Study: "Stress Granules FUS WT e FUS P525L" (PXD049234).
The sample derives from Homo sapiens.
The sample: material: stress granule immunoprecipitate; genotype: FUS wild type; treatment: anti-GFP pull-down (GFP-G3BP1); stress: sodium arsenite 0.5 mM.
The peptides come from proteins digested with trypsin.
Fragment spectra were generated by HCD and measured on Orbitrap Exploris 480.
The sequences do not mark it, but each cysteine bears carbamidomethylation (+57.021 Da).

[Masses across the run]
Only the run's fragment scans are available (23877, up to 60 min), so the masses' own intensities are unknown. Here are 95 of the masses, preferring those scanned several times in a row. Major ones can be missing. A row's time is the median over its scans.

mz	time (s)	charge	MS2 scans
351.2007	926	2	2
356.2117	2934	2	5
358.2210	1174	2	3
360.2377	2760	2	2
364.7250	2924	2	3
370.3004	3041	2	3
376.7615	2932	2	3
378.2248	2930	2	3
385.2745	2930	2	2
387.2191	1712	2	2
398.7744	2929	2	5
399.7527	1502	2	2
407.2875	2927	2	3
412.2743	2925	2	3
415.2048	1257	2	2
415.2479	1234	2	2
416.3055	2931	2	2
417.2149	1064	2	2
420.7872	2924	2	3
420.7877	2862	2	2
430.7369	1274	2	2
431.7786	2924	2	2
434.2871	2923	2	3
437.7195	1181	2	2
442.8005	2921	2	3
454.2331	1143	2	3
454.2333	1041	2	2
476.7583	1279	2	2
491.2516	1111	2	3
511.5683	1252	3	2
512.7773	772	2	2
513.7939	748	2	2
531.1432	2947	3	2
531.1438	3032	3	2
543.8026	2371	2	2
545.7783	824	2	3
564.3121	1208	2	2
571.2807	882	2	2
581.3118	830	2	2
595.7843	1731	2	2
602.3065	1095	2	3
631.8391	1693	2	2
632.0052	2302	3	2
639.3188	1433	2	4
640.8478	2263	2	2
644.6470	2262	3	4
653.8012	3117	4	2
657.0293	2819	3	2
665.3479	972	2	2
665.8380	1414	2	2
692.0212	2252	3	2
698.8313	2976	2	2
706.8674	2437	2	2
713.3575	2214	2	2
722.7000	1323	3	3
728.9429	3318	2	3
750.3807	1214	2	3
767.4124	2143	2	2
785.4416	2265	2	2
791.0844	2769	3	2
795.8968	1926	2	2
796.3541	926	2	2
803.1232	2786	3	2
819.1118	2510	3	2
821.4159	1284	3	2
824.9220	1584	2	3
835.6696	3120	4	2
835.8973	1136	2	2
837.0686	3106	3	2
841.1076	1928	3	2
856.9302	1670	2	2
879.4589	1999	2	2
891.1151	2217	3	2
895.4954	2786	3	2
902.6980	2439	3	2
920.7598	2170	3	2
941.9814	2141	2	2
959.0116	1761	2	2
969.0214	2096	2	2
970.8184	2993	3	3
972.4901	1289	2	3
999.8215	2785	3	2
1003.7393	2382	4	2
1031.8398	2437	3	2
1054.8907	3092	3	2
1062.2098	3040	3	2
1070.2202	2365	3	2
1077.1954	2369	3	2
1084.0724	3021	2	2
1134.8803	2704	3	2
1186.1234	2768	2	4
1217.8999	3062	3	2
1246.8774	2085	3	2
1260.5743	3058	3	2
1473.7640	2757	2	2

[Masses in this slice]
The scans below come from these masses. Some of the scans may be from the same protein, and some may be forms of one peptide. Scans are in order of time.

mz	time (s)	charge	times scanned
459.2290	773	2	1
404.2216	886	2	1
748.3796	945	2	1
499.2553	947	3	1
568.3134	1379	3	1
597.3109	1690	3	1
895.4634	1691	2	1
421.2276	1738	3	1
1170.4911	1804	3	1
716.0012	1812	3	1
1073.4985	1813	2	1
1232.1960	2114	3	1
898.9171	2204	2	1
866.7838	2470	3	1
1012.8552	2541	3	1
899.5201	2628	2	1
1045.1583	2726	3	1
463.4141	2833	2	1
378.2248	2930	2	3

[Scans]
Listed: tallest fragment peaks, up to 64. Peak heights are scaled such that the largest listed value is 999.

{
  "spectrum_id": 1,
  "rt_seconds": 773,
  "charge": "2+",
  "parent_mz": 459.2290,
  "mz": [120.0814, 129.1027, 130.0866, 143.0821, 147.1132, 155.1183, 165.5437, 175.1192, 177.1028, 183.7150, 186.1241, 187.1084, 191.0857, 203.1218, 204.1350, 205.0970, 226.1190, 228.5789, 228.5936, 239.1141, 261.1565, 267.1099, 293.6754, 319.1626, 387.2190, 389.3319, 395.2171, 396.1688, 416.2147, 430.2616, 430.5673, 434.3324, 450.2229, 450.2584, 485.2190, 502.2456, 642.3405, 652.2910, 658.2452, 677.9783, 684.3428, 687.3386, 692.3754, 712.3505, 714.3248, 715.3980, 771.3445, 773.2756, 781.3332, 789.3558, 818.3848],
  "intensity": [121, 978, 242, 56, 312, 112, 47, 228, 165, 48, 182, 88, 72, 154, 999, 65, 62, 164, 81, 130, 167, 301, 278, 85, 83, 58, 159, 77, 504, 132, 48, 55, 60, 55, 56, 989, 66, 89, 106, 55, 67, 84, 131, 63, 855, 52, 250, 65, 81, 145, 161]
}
Suggested sequence: VMRDPN(+0.98)GK, 0.99
Protein: Polyadenylate-binding protein 4 (PABPC4, Q13310)
Identified fragments: {"204.1350": "y2", "502.2456": "b4", "129.1027": "y1-H2O", "714.3248": "b6", "416.2147": "y4", "147.1132": "y1", "771.3445": "b7", "130.0866": "y1-NH3", "186.1241": "y2-H2O", "818.3848": "y7", "203.1218": "a2", "187.1084": "y2-NH3", "319.1626": "y3", "687.3386": "y6", "387.2190": "b3", "450.2229": "p-H2O++", "485.2190": "b4-NH3"}

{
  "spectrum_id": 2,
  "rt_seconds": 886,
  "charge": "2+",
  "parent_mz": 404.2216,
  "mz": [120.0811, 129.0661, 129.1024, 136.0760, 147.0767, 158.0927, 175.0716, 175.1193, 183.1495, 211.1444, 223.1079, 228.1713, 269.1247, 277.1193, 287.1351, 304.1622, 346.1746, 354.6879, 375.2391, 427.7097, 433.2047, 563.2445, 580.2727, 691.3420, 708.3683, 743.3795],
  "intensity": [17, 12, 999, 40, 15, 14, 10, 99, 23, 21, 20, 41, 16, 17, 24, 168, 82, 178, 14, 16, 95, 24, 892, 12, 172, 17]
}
Suggested sequence: VFGSLER, 0.25
Protein: Maternal embryonic leucine zipper kinase (MELK, Q14680), if the peptide is right
Identified fragments: {"354.6879": "y6++", "708.3683": "y6", "304.1622": "b3", "175.1193": "y1", "346.1746": "y6-NH3++", "287.1351": "y2-NH3", "120.0811": "immonium F", "158.0927": "y1-NH3", "691.3420": "y6-NH3"}

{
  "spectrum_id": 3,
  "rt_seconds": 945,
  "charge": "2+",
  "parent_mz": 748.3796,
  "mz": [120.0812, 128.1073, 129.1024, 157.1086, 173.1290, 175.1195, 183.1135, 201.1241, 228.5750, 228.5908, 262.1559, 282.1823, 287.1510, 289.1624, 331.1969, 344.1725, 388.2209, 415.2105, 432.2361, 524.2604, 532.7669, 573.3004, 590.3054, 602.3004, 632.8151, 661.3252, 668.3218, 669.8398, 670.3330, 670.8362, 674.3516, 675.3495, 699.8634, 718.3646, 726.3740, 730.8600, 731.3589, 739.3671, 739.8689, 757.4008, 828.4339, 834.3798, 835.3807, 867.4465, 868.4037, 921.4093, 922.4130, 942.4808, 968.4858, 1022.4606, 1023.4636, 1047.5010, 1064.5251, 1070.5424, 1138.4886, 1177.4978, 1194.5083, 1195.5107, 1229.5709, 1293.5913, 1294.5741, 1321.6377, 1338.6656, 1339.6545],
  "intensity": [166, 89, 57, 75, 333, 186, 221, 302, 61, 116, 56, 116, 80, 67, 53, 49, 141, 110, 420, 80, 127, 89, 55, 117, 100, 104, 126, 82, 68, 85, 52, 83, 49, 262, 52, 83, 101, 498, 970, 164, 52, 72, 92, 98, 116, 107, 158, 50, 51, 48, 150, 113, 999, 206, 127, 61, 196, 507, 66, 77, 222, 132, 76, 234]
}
Suggested sequence: AGFRPVEAGGQHGGR, 0.99
Protein: Protein CASC3 (CASC3, O15234)
Identified fragments: {"1064.5251": "y11", "739.8689": "p-NH3++", "739.3671": "y8", "432.2361": "b4", "1070.5424": "b11", "175.1195": "y1", "120.0812": "immonium F", "757.4008": "b7", "1321.6377": "b14", "532.7669": "y11++", "668.3218": "y7", "602.3004": "y12-NH3++", "868.4037": "y9", "1047.5010": "y11-NH3", "415.2105": "b4-NH3", "661.3252": "b14++", "632.8151": "b13++", "867.4465": "b9-H2O", "675.3495": "y13-H2O++", "157.1086": "y1-H2O", "289.1624": "y3", "828.4339": "b8", "942.4808": "b10"}
Probable co-eluting peptide: VTVGDTSCTGQGPSK (2+, m/z 747.35): b2 201.1241, y3 331.1969, y4 388.2209, y6 573.3004, y7 674.3516, y8 834.3798, y9 921.4093, y10 1022.4606, y12 1194.5083

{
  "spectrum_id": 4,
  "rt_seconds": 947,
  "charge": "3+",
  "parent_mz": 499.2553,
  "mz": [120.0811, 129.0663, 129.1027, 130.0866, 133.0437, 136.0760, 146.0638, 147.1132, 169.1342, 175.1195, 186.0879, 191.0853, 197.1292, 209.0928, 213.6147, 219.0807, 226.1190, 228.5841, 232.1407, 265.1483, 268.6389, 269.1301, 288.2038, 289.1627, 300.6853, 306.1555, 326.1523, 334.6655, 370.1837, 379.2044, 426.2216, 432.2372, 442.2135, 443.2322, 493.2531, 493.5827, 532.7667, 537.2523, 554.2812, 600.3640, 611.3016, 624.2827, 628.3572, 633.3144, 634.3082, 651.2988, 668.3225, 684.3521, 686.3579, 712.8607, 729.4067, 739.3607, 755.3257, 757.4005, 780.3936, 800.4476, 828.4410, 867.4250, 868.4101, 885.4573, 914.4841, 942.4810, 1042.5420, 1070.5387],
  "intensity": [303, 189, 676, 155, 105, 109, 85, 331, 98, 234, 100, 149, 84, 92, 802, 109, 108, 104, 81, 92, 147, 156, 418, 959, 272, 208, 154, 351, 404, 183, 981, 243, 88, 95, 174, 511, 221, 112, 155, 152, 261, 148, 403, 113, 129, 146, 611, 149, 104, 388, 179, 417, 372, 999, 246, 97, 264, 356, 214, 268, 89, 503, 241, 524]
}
Same neutral mass as scan 3, in a different charge state and at about the same time. Shared peaks include that scan's b10, b11, y1, y3, y7, y8, y9 and y11++.
Suggested sequence: AGFRPVEAGGQHGGR, 0.99
Protein: Protein CASC3 (CASC3, O15234)
Identified fragments: {"757.4005": "b7", "426.2216": "y4", "289.1627": "y3", "213.6147": "y4++", "668.3225": "y7", "1070.5387": "b11", "493.5827": "p-NH3+++", "942.4810": "b10", "739.3607": "y8", "370.1837": "y8++", "628.3572": "b6", "712.8607": "y14++", "334.6655": "y7++", "120.0811": "immonium F", "885.4573": "b9", "828.4410": "b8", "611.3016": "y6", "432.2372": "b4", "1042.5420": "a11", "175.1195": "y1", "532.7667": "y11++", "868.4101": "y9", "306.1555": "y6++", "129.0663": "b2", "379.2044": "b7++", "729.4067": "a7", "493.2531": "p-H2O+++", "269.1301": "y5-NH3++", "554.2812": "y5", "326.1523": "y7-NH3++", "600.3640": "a6", "684.3521": "y13++", "651.2988": "y7-NH3", "537.2523": "y5-NH3", "186.0879": "internal-GQ", "169.1342": "internal-PV-CO", "800.4476": "a8", "443.2322": "b9++", "265.1483": "b5++", "914.4841": "a10", "197.1292": "internal-PV", "232.1407": "y2"}

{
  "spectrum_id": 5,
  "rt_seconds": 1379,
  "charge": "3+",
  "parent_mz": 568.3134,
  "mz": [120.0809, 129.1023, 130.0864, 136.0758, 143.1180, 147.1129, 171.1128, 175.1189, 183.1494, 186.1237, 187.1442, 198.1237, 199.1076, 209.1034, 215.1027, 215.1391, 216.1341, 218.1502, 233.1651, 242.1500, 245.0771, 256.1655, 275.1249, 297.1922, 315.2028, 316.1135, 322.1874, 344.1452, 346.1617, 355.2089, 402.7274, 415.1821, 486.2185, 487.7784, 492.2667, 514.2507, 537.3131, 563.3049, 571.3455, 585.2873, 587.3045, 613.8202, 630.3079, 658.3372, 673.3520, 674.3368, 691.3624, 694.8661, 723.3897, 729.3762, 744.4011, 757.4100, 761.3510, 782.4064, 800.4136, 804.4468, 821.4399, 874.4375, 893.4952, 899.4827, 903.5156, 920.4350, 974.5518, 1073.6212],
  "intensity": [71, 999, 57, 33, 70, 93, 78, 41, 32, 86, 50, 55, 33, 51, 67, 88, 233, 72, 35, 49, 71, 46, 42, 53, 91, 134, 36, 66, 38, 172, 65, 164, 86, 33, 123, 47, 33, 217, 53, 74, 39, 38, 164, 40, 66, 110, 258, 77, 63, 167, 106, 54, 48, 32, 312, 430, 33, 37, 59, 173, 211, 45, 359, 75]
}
Suggested sequence: SKVDEAVAVLQAHHAK, 0.99
Protein: Polyadenylate-binding protein 4 (PABPC4, Q13310)
Identified fragments: {"129.1023": "y1-H2O", "804.4468": "y7", "974.5518": "y9", "800.4136": "b8", "691.3624": "y6", "216.1341": "b2", "563.3049": "y5", "903.5156": "y8", "899.4827": "b9", "355.2089": "y3", "729.3762": "b7", "415.1821": "internal-VDEA", "630.3079": "b6", "316.1135": "internal-DEA", "492.2667": "y4", "674.3368": "y6-NH3", "744.4011": "y14++", "147.1129": "y1", "315.2028": "b3", "171.1128": "internal-AV", "694.8661": "y13++", "1073.6212": "y10", "218.1502": "y2", "245.0771": "internal-DE", "143.1180": "internal-AV-CO", "215.1027": "internal-VD", "344.1452": "internal-VDE", "402.7274": "y7++", "130.0864": "y1-NH3", "198.1237": "b2-H2O", "297.1922": "b3-H2O", "209.1034": "internal-AH", "242.1500": "internal-LQ", "275.1249": "internal-HH", "346.1617": "internal-AHH", "199.1076": "b2-NH3", "537.3131": "y10++", "487.7784": "y9++", "782.4064": "b8-H2O"}

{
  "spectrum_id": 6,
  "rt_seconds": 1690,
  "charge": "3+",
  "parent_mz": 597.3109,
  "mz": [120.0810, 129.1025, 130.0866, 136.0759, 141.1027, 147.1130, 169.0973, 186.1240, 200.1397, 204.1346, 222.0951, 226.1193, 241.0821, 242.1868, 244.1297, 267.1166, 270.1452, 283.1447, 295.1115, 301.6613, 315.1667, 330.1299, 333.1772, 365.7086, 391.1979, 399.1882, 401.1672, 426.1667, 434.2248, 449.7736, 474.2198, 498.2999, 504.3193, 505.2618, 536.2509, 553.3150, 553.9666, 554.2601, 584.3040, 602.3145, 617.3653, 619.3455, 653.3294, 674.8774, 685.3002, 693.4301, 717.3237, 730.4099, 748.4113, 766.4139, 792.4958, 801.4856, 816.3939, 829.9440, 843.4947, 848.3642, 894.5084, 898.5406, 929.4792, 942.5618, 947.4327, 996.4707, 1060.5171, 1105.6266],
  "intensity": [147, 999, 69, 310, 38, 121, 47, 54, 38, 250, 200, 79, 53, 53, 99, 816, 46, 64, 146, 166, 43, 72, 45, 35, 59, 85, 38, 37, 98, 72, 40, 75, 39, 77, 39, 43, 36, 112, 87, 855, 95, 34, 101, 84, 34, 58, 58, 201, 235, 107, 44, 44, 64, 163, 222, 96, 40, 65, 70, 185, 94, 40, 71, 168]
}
Suggested sequence: MYFDKYVLKPATEGK, 0.99
Protein: ATPase family AAA domain-containing protein 3A (ATAD3A, Q9NVI7)
Identified fragments: {"129.1025": "y1-H2O", "602.3145": "y6", "267.1166": "a2", "136.0759": "immonium Y", "204.1346": "y2", "748.4113": "y13++", "843.4947": "y8", "730.4099": "y7", "942.5618": "y9", "1105.6266": "y10", "301.6613": "y6++", "829.9440": "y14++", "120.0810": "immonium F", "295.1115": "b2", "147.1130": "y1", "554.2601": "internal-YFDK", "244.1297": "y5-H2O++", "434.2248": "y4", "848.3642": "b6", "617.3653": "y11++", "947.4327": "b7", "584.3040": "y6-H2O", "399.1882": "internal-PATE", "674.8774": "y12++", "505.2618": "y5", "1060.5171": "b8", "130.0866": "y1-NH3", "391.1979": "internal-FDK", "186.1240": "y2-H2O", "242.1868": "internal-LK", "169.0973": "internal-PA", "270.1452": "internal-PAT", "333.1772": "y3", "553.3150": "y10++", "315.1667": "y3-H2O", "474.2198": "b7++", "504.3193": "internal-KYVL", "141.1027": "internal-PA-CO", "426.1667": "internal-YFD", "365.7086": "y7++", "685.3002": "b5"}

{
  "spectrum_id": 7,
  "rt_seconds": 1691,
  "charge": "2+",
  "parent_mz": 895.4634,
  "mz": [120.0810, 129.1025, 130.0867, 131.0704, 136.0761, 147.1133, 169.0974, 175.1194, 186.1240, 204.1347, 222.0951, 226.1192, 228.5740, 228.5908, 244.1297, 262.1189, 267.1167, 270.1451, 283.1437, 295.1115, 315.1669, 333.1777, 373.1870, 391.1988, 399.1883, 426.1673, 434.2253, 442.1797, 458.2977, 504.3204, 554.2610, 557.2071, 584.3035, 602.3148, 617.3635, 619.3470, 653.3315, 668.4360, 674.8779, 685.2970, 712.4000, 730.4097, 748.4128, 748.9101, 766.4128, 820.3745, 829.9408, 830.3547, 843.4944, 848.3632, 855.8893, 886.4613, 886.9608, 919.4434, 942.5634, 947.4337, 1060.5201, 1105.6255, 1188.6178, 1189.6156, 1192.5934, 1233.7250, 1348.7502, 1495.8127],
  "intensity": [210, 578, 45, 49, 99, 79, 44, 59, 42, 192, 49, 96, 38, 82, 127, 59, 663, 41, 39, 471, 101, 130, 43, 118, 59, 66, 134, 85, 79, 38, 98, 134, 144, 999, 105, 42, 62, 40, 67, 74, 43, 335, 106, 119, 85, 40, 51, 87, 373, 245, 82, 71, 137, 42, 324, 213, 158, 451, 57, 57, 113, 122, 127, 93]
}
The same neutral mass as scan 6, in a different charge state and at about the same time. The peaks in common include that scan's y7, y8, y9, y10, y11++, y12++, y13++ and y14++.
Suggested sequence: MYFDKYVLKPATEGK, 0.99
Protein: ATPase family AAA domain-containing protein 3A (ATAD3A, Q9NVI7)
Identified fragments: {"602.3148": "y6", "267.1167": "a2", "129.1025": "y1-H2O", "295.1115": "b2", "1105.6255": "y10", "843.4944": "y8", "730.4097": "y7", "942.5634": "y9", "848.3632": "b6", "947.4337": "b7", "120.0810": "immonium F", "204.1347": "y2", "1060.5201": "b8", "584.3035": "y6-H2O", "886.9608": "p-H2O++ isotope", "434.2253": "y4", "557.2071": "b4", "333.1777": "y3", "1348.7502": "y12", "244.1297": "internal-DK", "1233.7250": "y11", "748.9101": "y13++ isotope", "391.1988": "internal-FDK", "748.4128": "y13++", "617.3635": "y11++", "315.1669": "y3-H2O", "136.0761": "immonium Y", "554.2610": "internal-YFDK", "1495.8127": "y13", "830.3547": "b6-H2O", "442.1797": "b3", "147.1133": "y1", "685.2970": "b5", "886.4613": "p-H2O++", "674.8779": "y12++", "426.1673": "internal-YFD", "399.1883": "internal-PATE", "1189.6156": "b9 isotope", "1188.6178": "b9", "829.9408": "y14++", "130.0867": "y1-NH3", "169.0974": "internal-PA", "712.4000": "y7-H2O", "186.1240": "y2-H2O", "919.4434": "a7", "270.1451": "internal-PAT", "820.3745": "a6", "504.3204": "internal-KYVL"}

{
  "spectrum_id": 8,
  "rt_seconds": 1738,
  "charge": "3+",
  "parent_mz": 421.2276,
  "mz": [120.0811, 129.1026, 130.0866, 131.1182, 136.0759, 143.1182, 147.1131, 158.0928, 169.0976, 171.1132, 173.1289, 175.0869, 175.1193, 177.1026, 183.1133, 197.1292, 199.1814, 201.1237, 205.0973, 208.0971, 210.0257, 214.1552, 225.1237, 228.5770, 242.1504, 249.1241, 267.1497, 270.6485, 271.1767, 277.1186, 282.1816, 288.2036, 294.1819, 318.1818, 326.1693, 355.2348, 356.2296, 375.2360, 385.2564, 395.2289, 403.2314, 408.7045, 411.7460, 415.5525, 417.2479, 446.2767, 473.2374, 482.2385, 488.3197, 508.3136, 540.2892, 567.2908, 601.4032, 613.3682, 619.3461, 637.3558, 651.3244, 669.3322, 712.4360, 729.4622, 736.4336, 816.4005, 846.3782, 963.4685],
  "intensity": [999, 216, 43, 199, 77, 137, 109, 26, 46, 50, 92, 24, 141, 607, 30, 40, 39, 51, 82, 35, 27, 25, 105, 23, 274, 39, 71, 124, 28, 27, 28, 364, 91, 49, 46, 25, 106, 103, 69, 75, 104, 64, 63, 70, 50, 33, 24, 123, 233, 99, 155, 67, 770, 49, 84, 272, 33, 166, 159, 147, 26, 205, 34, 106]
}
Suggested sequence: KGLFFEHDLR, 0.99
Protein: Protein CASC3 (CASC3, O15234)
Identified fragments: {"120.0811": "immonium F", "288.2036": "y2", "816.4005": "y6", "669.3322": "y5", "540.2892": "y4", "175.1193": "y1", "270.6485": "y4++", "482.2385": "y7++", "963.4685": "y7", "403.2314": "y3", "415.5525": "p-NH3+++", "567.2908": "y9++", "408.7045": "y6++", "318.1818": "internal-GLF", "169.0976": "b2-NH3", "651.3244": "y5-H2O", "446.2767": "b4", "271.1767": "y2-NH3", "282.1816": "b3-NH3", "158.0928": "y1-NH3", "473.2374": "y7-H2O++"}

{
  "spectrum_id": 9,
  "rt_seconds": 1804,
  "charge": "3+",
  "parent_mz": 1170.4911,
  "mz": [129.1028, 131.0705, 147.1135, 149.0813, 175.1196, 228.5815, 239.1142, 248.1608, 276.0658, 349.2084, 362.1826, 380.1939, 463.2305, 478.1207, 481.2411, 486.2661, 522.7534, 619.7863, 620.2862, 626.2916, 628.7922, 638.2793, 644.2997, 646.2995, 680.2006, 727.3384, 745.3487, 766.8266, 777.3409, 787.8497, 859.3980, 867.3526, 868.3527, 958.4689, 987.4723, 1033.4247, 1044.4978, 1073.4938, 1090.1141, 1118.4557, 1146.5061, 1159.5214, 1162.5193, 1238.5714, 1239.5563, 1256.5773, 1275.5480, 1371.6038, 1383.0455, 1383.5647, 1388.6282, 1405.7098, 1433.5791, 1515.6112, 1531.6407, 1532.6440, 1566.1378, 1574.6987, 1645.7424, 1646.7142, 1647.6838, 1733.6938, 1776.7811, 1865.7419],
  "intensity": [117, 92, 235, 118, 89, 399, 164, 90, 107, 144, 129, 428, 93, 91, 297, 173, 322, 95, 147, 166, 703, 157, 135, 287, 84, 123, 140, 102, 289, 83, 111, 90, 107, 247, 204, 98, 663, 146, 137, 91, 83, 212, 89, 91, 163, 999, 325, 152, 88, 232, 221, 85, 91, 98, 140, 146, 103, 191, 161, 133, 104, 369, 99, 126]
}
Suggested sequence: IEHTYTGGVDSDLGEAMSDCDPDGPLMCHTTK, 0.99
Protein: 116 kDa U5 small nuclear ribonucleoprotein component (EFTUD2, Q15029)
Identified fragments: {"1256.5773": "y11", "628.7922": "y11++", "1044.4978": "y9", "380.1939": "b3", "1733.6938": "y15", "1275.5480": "b12", "522.7534": "y9++", "481.2411": "b4", "777.3409": "y6", "646.2995": "y5", "958.4689": "b9", "147.1135": "y1", "1388.6282": "b13", "1159.5214": "y10", "987.4723": "y8", "1574.6987": "b15", "486.2661": "y4", "626.2916": "b5-H2O", "239.1142": "internal-HT", "1239.5563": "y11-NH3", "1645.7424": "b16", "638.2793": "b12++", "1371.6038": "y12", "620.2862": "y11-NH3++", "1532.6440": "y13 isotope", "1073.4938": "b10", "349.2084": "y3", "745.3487": "b6", "1531.6407": "y13", "644.2997": "b5", "362.1826": "b3-H2O", "727.3384": "b6-H2O", "129.1028": "y1-H2O", "859.3980": "b8", "276.0658": "internal-DC", "1776.7811": "b17", "619.7863": "y11-H2O++", "463.2305": "b4-H2O", "1118.4557": "b21-H2O++", "478.1207": "internal-SDCD", "1433.5791": "y27++", "1238.5714": "y11-H2O", "867.3526": "y15++", "248.1608": "y2", "1383.0455": "y26++", "787.8497": "b15++"}

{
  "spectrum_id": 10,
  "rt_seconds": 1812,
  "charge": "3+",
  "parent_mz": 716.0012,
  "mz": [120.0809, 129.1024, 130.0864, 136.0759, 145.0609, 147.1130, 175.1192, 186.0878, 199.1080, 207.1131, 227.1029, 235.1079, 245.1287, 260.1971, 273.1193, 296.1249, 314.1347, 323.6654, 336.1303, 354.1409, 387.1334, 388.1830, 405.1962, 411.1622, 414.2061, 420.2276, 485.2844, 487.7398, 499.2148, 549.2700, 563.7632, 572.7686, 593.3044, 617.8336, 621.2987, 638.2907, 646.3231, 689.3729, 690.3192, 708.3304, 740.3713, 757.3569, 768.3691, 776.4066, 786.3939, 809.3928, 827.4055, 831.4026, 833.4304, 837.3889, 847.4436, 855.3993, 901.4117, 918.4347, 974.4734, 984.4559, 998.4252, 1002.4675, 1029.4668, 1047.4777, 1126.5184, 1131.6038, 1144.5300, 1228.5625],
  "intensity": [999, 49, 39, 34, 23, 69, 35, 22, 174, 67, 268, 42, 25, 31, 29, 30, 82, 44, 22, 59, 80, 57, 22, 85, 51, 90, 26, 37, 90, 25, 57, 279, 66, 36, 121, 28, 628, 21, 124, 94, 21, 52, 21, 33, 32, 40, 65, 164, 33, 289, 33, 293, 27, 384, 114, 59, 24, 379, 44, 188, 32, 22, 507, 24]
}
Suggested sequence: SEHGPISFFPESGQPECLK, 0.99
Protein: Zinc finger protein 512 (ZNF512, Q96ME7)
Identified fragments: {"120.0809": "immonium F", "646.3231": "y5", "1144.5300": "y10", "918.4347": "y8", "1002.4675": "b9", "855.3993": "b8", "837.3889": "b8-H2O", "572.7686": "y10++", "227.1029": "internal-PE", "1047.4777": "y9", "199.1080": "internal-PE-CO", "831.4026": "y7", "690.3192": "b7-H2O", "621.2987": "b6", "974.4734": "a9", "708.3304": "b7", "499.2148": "internal-PESGQ", "420.2276": "y3", "411.1622": "b4", "314.1347": "internal-PES", "387.1334": "internal-PEC", "147.1130": "y1", "207.1131": "internal-SF-CO", "593.3044": "a6", "827.4055": "a8", "984.4559": "b9-H2O", "354.1409": "b3", "563.7632": "y10-H2O++", "757.3569": "y6-NH3", "129.1024": "y1-H2O", "1029.4668": "y9-H2O", "323.6654": "y5++", "235.1079": "internal-SF", "130.0864": "y1-NH3", "1126.5184": "y10-H2O", "260.1971": "y2", "296.1249": "internal-PES-H2O", "273.1193": "internal-SGQ", "901.4117": "y8-NH3", "549.2700": "y4", "245.1287": "internal-FP", "1228.5625": "b11", "145.0609": "internal-SG", "186.0878": "internal-GQ", "336.1303": "b3-H2O"}

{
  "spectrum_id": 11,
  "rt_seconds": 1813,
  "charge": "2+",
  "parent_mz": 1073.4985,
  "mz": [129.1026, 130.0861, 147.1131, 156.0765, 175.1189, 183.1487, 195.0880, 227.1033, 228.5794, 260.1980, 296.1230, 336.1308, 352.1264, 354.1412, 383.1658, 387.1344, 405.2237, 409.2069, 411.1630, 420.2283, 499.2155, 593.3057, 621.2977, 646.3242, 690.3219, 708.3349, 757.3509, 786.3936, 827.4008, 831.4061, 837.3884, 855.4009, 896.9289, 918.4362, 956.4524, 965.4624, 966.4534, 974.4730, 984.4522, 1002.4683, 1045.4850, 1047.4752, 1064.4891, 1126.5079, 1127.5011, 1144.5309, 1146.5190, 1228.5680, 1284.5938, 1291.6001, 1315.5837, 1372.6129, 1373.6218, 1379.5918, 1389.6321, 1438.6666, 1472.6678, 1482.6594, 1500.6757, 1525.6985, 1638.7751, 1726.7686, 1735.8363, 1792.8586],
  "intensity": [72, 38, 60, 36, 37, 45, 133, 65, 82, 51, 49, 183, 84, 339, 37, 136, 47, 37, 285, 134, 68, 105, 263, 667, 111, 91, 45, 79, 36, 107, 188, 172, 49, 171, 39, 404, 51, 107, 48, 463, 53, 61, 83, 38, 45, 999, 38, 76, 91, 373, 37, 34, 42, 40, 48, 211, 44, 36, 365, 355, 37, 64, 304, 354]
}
Same neutral mass as scan 10, in a different charge state and at about the same time. Recurring here: scan 10's y1, y2, y3, y5, y7, y8, y9 and y10.
Suggested sequence: SEHGPISFFPESGQPECLK, 0.99
Protein: Zinc finger protein 512 (ZNF512, Q96ME7)
Identified fragments: {"1144.5309": "y10", "646.3242": "y5", "1002.4683": "b9", "965.4624": "y17++", "1291.6001": "y11", "1500.6757": "b14", "1525.6985": "y13", "1792.8586": "y16", "354.1412": "b3", "1735.8363": "y15", "411.1630": "b4", "621.2977": "b6", "1438.6666": "y12", "837.3884": "b8-H2O", "336.1308": "b3-H2O", "855.4009": "b8", "918.4362": "y8", "387.1344": "internal-PEC", "420.2283": "y3", "195.0880": "internal-HG", "690.3219": "b7-H2O", "974.4730": "a9", "831.4061": "y7", "593.3057": "a6", "708.3349": "b7", "1064.4891": "p-H2O++", "1228.5680": "b11", "129.1026": "y1-H2O", "499.2155": "internal-PESGQ", "227.1033": "internal-PE", "1726.7686": "b16", "1047.4752": "y9", "147.1131": "y1", "260.1980": "y2", "896.9289": "y16++", "984.4522": "b9-H2O", "405.2237": "internal-HGPI", "1127.5011": "y10-NH3", "757.3509": "y6-NH3", "1373.6218": "b13 isotope", "956.4524": "y17-H2O++", "130.0861": "y1-NH3", "383.1658": "a4", "1638.7751": "y14", "827.4008": "a8", "1482.6594": "b14-H2O", "1372.6129": "b13"}

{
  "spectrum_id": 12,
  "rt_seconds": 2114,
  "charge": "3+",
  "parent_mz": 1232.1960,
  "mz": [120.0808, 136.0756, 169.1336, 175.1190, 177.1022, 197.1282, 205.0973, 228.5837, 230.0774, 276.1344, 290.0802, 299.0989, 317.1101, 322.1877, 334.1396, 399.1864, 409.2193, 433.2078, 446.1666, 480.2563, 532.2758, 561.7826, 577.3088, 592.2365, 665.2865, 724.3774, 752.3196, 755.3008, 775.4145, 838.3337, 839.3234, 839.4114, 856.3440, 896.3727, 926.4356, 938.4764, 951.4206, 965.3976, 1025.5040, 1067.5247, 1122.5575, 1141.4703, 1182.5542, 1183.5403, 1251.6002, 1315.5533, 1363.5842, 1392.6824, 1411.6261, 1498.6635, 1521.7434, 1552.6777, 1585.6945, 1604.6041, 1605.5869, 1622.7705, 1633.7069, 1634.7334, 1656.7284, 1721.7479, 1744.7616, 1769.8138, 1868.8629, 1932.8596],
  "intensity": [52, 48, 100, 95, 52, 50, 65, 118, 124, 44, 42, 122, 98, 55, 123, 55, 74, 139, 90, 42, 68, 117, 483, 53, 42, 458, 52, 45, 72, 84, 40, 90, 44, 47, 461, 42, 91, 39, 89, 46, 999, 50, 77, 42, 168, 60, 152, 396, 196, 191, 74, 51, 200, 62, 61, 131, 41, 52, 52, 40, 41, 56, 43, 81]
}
Suggested sequence: DNSFQYTIPHDDSLSGSSSASSCEPVSDFPASFR, 0.99
Protein: Zinc finger protein 512 (ZNF512, Q96ME7)
Identified fragments: {"1122.5575": "y10", "577.3088": "y5", "926.4356": "y8", "724.3774": "y6", "1585.6945": "y14", "1411.6261": "y12", "1498.6635": "y13", "1251.6002": "y11", "1363.5842": "y26++", "230.0774": "b2", "299.0989": "b3-H2O", "561.7826": "y10++", "169.1336": "internal-PV-CO", "317.1101": "b3", "175.1190": "y1", "951.4206": "b8-H2O", "839.4114": "y7", "446.1666": "b4-H2O", "1025.5040": "y9", "838.3337": "b7-H2O", "409.2193": "y3", "322.1877": "y2", "399.1864": "internal-PVSD", "592.2365": "b5", "1656.7284": "y15", "120.0808": "immonium F", "197.1282": "internal-PV", "136.0756": "immonium Y", "755.3008": "b6", "276.1344": "internal-FQ", "856.3440": "b7", "290.0802": "internal-CE", "480.2563": "y4", "665.2865": "internal-PHDDSL", "1633.7069": "b14", "839.3234": "b7-NH3"}

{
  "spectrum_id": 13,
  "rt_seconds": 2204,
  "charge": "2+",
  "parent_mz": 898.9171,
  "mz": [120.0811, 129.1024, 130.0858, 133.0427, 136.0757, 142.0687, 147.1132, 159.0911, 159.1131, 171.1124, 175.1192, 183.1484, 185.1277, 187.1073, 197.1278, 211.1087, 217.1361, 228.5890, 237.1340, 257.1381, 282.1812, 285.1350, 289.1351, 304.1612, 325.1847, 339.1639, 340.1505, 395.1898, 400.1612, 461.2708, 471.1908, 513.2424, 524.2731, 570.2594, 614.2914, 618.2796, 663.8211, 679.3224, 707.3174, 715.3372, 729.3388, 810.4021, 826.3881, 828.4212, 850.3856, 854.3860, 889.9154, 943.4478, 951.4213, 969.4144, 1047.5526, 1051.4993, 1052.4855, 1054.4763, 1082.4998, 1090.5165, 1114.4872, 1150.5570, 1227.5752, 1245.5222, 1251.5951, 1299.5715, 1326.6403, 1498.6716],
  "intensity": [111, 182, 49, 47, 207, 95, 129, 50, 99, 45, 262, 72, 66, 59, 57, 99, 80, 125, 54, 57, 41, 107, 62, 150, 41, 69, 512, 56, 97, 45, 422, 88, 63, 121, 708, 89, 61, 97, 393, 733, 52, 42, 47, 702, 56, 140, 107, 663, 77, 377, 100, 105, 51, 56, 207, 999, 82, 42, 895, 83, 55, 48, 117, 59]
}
Suggested sequence: IN(-17.03)EMVHFDLPGQEER, 0.70
Protein: ATPase family AAA domain-containing protein 3A (ATAD3A, Q9NVI7), if the peptide is right
Identified fragments: {"1090.5165": "y9", "1227.5752": "y10", "715.3372": "y6", "614.2914": "y10++", "828.4212": "y7", "943.4478": "y8", "340.1505": "b3", "471.1908": "b4", "707.3174": "b6", "969.4144": "b8", "175.1192": "y1", "1082.4998": "b9", "304.1612": "y2", "854.3860": "b7", "570.2594": "b5", "1326.6403": "y11", "120.0811": "immonium F", "285.1350": "internal-HF", "889.9154": "p-H2O++", "211.1087": "b2", "400.1612": "internal-HFD", "679.3224": "a6", "618.2796": "y5", "513.2424": "internal-HFDL", "663.8211": "y11++", "257.1381": "internal-HF-CO", "237.1340": "internal-VH", "729.3388": "y12++", "826.3881": "a7"}

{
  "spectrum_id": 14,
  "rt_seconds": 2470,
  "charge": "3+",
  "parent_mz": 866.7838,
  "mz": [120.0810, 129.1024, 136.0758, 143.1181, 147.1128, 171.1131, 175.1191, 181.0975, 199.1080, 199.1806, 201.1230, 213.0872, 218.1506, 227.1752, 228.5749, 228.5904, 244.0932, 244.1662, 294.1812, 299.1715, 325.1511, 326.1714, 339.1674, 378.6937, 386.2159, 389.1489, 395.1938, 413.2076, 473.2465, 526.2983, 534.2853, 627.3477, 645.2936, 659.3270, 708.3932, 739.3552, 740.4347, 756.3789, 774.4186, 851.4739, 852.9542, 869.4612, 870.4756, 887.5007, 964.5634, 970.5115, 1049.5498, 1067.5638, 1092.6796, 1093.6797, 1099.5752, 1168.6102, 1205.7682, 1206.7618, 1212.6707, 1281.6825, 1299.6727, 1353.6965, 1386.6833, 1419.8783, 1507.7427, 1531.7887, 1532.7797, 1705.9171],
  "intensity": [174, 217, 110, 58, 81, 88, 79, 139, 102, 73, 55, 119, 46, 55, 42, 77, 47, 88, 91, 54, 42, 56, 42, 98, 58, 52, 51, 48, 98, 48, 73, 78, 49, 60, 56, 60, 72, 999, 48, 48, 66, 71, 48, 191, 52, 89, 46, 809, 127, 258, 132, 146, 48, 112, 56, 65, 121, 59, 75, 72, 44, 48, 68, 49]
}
Suggested sequence: IKDNGVLFPDISMTPTIPWSPNR, 0.99
Protein: Probable helicase with zinc finger domain (HELZ, P42694)
Identified fragments: {"756.3789": "y6", "1067.5638": "y9", "887.5007": "b8", "120.0810": "immonium F", "1168.6102": "y10", "181.0975": "internal-TP-H2O", "1099.5752": "b10", "1299.6727": "p++", "213.0872": "internal-PD", "199.1080": "internal-TP", "473.2465": "y4", "378.6937": "y6++", "970.5115": "y8", "171.1131": "internal-TP-CO", "175.1191": "y1", "627.3477": "b6", "1386.6833": "y12", "534.2853": "y9++", "740.4347": "b7", "869.4612": "y7", "1532.7797": "b14 isotope", "1281.6825": "b12-H2O", "739.3552": "y6-NH3", "659.3270": "y5", "386.2159": "y3", "326.1714": "internal-PDI", "1212.6707": "b11", "201.1230": "internal-IS", "645.2936": "internal-PDISMT", "870.4756": "b8-NH3", "1531.7887": "b14", "1049.5498": "y9-H2O"}

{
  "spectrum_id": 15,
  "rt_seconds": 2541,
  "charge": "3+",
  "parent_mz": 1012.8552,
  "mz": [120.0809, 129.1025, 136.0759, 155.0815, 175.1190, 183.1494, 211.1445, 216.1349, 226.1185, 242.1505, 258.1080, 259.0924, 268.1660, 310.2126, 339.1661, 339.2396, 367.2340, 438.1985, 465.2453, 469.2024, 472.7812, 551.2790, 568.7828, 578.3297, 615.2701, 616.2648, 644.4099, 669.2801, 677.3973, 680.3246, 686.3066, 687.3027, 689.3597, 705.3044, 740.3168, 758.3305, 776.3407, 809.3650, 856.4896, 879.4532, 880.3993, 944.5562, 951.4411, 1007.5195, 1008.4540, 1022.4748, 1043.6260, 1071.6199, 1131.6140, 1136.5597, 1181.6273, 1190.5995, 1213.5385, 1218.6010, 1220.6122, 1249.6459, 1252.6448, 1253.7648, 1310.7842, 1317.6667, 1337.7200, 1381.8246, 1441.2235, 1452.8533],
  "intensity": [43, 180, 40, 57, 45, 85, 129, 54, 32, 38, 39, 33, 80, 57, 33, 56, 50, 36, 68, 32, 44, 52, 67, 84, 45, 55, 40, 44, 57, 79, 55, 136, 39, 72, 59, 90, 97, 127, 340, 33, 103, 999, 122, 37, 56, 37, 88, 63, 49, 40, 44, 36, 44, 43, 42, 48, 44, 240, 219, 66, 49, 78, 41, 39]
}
Suggested sequence: STSASAEAAPDGPALEEAAGPLVPGLVLGGFGK, 0.90
Protein: ATP-dependent RNA helicase DDX51 (DDX51, Q8N8A6)
Identified fragments: {"944.5562": "y10", "1253.7648": "y13", "1310.7842": "y14", "129.1025": "y1-H2O", "211.1445": "internal-PL", "776.3407": "b9", "758.3305": "b9-H2O", "1043.6260": "y11", "183.1494": "internal-PL-CO", "578.3297": "y6", "268.1660": "internal-GPL", "1381.8246": "y15", "705.3044": "b8", "465.2453": "y5", "310.2126": "internal-PLV", "677.3973": "y7", "155.0815": "internal-GP", "551.2790": "internal-PDGPAL", "367.2340": "internal-GPLV", "1213.5385": "b14", "472.7812": "y10++", "120.0809": "immonium F", "258.1080": "b3-H2O", "1452.8533": "y16", "438.1985": "internal-PDGPA", "259.0924": "internal-EE", "226.1185": "internal-GPA"}
Probable co-eluting peptide: KLHEEEIQELQAQIQEQHVQIDVDVSKPDLTAALR (4+, m/z 1013.53): y1 175.1190, y6 644.4099, y8 856.4896, b7 879.4532, b8 1007.5195, y10 1071.6199, b9 1136.5597, b10 1249.6459

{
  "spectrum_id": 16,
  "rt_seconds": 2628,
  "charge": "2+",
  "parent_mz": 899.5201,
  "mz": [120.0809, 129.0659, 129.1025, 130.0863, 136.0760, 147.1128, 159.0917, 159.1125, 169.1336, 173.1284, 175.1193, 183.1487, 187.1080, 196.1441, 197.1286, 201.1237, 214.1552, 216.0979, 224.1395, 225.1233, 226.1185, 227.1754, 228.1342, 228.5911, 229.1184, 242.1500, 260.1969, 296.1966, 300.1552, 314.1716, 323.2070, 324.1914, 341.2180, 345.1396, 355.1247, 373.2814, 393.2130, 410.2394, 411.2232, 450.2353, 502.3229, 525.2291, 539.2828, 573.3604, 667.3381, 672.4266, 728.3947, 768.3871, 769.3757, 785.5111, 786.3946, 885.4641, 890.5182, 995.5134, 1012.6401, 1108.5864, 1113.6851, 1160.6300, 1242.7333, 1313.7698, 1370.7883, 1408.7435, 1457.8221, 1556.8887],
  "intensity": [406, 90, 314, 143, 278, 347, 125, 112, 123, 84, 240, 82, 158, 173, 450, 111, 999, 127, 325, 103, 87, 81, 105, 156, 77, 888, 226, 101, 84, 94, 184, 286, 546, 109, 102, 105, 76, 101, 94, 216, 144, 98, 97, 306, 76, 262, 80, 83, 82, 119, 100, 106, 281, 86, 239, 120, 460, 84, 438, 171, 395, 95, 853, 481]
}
Suggested sequence: QLVSGAETLNLVAEILK, 0.99
Protein: Endosome-associated-trafficking regulator 1 (ENTR1, Q96C92)
Identified fragments: {"214.1552": "a2", "242.1500": "b2", "1457.8221": "y14", "341.2180": "b3", "1556.8887": "y15", "1113.6851": "y10", "1242.7333": "y11", "1370.7883": "y13", "147.1128": "y1", "224.1395": "b2-H2O", "129.1025": "y1-H2O", "573.3604": "y5", "324.1914": "b3-NH3", "890.5182": "p-H2O++", "672.4266": "y6", "1012.6401": "y9", "260.1969": "y2", "323.2070": "b3-H2O", "1313.7698": "y12", "187.1080": "internal-VS", "502.3229": "y4", "130.0863": "y1-NH3", "216.0979": "internal-SGA", "785.5111": "y7", "159.1125": "internal-VS-CO", "345.1396": "internal-SGAE", "228.1342": "internal-LN", "373.2814": "y3", "225.1233": "b2-NH3", "410.2394": "b4-H2O", "786.3946": "b8", "539.2828": "b6-NH3", "1408.7435": "b14-NH3", "314.1716": "internal-AEI", "411.2232": "b4-NH3", "129.0659": "internal-GA", "995.5134": "b10-H2O", "300.1552": "internal-VAE", "768.3871": "b8-H2O", "769.3757": "b8-NH3", "227.1754": "internal-IL", "667.3381": "b7-H2O"}

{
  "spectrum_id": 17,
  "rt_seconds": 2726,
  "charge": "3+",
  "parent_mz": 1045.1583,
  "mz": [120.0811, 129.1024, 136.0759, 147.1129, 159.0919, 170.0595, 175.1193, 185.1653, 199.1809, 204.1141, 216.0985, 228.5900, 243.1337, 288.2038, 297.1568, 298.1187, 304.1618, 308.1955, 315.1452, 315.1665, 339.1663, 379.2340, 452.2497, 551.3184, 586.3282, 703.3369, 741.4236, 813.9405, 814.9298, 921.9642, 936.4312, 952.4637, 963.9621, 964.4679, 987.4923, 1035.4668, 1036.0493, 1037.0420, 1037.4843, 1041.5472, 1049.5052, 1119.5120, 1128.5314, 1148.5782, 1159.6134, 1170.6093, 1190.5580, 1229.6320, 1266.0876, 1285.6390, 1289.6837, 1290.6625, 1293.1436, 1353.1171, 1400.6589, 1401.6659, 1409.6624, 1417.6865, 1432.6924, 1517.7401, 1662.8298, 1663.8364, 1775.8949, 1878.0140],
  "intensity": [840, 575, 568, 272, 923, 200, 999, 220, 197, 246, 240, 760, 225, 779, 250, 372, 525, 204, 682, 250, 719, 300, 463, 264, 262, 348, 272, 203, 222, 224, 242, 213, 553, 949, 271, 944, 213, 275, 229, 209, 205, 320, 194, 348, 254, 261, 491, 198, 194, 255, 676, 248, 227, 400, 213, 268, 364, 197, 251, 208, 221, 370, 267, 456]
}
Suggested sequence: WQISSFEEQDAHELFHVITSSLEDER picked at isotope +1, 0.90
Protein: Ubiquitin carboxyl-terminal hydrolase 30 (USP30, Q70CQ3)
Identified fragments: {"175.1193": "y1", "159.0919": "immonium W", "120.0811": "immonium F", "315.1452": "b2", "304.1618": "y2", "1353.1171": "y23++", "298.1187": "b2-NH3", "1409.6624": "y24++", "1148.5782": "y10", "1119.5120": "y19-NH3++", "1285.6390": "y11", "936.4312": "y8", "1400.6589": "y24-H2O++", "1049.5052": "y9", "1266.0876": "y21++"}

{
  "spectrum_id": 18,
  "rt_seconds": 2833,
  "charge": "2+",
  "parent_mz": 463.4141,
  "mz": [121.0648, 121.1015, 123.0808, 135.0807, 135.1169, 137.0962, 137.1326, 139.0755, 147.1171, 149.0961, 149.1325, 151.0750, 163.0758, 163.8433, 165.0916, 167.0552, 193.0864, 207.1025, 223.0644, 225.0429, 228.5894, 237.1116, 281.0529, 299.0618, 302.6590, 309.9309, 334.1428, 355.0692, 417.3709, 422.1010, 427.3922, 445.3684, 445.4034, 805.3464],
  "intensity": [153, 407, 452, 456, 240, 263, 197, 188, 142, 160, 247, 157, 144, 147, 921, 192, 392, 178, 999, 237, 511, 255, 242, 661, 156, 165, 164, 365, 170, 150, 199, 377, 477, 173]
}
Suggested sequence: not identified

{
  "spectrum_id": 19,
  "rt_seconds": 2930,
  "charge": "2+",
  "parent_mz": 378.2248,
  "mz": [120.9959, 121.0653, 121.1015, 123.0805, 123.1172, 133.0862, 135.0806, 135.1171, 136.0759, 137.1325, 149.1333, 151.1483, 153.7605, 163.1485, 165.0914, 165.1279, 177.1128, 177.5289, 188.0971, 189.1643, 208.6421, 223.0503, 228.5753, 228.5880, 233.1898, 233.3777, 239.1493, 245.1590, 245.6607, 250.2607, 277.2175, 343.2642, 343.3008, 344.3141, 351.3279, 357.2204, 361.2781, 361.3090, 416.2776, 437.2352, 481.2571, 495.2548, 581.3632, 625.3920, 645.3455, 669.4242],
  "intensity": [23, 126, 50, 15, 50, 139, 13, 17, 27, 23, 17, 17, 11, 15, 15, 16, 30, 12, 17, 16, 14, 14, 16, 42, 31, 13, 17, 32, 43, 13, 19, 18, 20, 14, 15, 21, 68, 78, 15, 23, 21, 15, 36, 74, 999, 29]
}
Suggested sequence: none found

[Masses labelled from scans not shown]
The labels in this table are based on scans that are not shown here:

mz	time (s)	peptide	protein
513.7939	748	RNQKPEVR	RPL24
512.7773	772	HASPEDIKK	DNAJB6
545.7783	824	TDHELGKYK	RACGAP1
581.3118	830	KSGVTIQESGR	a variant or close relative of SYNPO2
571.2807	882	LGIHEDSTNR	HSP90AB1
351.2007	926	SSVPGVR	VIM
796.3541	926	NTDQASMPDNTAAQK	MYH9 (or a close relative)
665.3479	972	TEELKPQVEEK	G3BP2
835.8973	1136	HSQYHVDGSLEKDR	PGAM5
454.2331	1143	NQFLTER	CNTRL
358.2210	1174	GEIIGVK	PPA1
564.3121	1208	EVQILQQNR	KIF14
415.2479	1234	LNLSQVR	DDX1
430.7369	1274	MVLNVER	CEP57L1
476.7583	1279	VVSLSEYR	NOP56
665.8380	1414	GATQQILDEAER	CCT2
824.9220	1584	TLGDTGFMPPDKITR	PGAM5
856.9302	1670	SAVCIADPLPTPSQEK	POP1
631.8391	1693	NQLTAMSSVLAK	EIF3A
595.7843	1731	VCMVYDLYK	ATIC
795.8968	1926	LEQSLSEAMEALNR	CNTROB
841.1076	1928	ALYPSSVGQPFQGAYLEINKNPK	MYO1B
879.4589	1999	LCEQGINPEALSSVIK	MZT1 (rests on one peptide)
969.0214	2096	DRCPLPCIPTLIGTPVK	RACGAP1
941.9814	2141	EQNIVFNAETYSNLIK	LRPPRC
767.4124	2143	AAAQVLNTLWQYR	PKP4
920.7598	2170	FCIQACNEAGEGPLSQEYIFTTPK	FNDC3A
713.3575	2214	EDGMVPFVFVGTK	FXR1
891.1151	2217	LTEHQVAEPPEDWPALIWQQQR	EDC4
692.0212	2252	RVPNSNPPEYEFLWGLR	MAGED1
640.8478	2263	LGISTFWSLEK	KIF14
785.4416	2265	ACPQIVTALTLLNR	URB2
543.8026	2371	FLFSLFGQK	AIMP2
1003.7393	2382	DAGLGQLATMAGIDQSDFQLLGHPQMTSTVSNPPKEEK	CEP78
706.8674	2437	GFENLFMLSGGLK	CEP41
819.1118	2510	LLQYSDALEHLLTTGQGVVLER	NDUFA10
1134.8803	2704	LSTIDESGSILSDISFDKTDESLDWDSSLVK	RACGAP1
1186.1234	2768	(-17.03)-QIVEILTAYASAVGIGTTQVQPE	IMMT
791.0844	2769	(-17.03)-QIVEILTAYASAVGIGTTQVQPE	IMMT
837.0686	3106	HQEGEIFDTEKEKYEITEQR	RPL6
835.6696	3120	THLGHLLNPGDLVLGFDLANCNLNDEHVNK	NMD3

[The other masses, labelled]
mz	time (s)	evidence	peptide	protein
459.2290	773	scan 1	VMRDPN(+0.98)GK	PABPC4
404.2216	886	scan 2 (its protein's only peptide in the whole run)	VFGSLER (only a guess)	MELK, if the peptide is right (rests on one peptide)
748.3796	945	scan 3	AGFRPVEAGGQHGGR	CASC3
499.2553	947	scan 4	AGFRPVEAGGQHGGR	CASC3
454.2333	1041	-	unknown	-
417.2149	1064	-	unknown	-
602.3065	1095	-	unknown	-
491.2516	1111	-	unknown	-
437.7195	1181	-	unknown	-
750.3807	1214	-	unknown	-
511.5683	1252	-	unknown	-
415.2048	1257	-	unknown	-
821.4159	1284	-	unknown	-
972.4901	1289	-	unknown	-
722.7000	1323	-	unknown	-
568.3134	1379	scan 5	SKVDEAVAVLQAHHAK	PABPC4
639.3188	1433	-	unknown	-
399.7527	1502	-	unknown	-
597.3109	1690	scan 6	MYFDKYVLKPATEGK	ATAD3A
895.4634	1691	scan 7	MYFDKYVLKPATEGK	ATAD3A
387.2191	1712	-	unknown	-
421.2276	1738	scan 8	KGLFFEHDLR	CASC3
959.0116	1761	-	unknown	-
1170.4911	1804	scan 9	IEHTYTGGVDSDLGEAMSDCDPDGPLMCHTTK	EFTUD2
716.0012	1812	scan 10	SEHGPISFFPESGQPECLK	ZNF512
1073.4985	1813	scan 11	SEHGPISFFPESGQPECLK	ZNF512
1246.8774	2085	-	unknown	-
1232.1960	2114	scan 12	DNSFQYTIPHDDSLSGSSSASSCEPVSDFPASFR	ZNF512
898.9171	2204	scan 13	IN(-17.03)EMVHFDLPGQEER (uncertain)	ATAD3A, if the peptide is right
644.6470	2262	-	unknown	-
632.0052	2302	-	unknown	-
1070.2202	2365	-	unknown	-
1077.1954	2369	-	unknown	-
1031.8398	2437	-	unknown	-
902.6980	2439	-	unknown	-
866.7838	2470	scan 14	IKDNGVLFPDISMTPTIPWSPNR	HELZ
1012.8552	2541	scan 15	STSASAEAAPDGPALEEAAGPLVPGLVLGGFGK	DDX51
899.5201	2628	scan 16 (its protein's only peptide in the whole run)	QLVSGAETLNLVAEILK	ENTR1 (rests on one peptide)
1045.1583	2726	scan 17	WQISSFEEQDAHELFHVITSSLEDER picked at isotope +1	USP30
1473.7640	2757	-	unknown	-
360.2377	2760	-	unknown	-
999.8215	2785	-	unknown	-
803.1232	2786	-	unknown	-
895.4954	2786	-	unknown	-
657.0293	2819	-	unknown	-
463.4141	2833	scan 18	unknown	-
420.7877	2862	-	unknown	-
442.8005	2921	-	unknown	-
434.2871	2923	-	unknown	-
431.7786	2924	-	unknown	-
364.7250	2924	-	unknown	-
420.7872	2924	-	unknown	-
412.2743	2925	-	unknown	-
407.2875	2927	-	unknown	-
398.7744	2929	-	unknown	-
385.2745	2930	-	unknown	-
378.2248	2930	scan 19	unknown	-
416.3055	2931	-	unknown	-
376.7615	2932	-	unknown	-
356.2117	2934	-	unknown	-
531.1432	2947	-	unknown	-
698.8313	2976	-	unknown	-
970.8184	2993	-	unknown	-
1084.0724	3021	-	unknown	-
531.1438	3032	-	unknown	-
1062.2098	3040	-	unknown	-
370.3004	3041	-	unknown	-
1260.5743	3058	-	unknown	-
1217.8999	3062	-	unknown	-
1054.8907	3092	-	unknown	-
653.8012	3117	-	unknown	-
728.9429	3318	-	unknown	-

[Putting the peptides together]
- Scans 1 and 5: 2 peptides of Polyadenylate-binding protein 4 (PABPC4, Q13310). These scans cover residues 222-229 and 614-629 of its 644 residues.
- Scans 3, 4 and 8: 2 peptides of Protein CASC3 (CASC3, O15234). These scans cover residues 185-194 and 324-338 of its 703 residues.
- Scans 10, 11 and 12: 2 peptides of Zinc finger protein 512 (ZNF512, Q96ME7). These scans cover residues 39-72 and 308-326 of its 567 residues.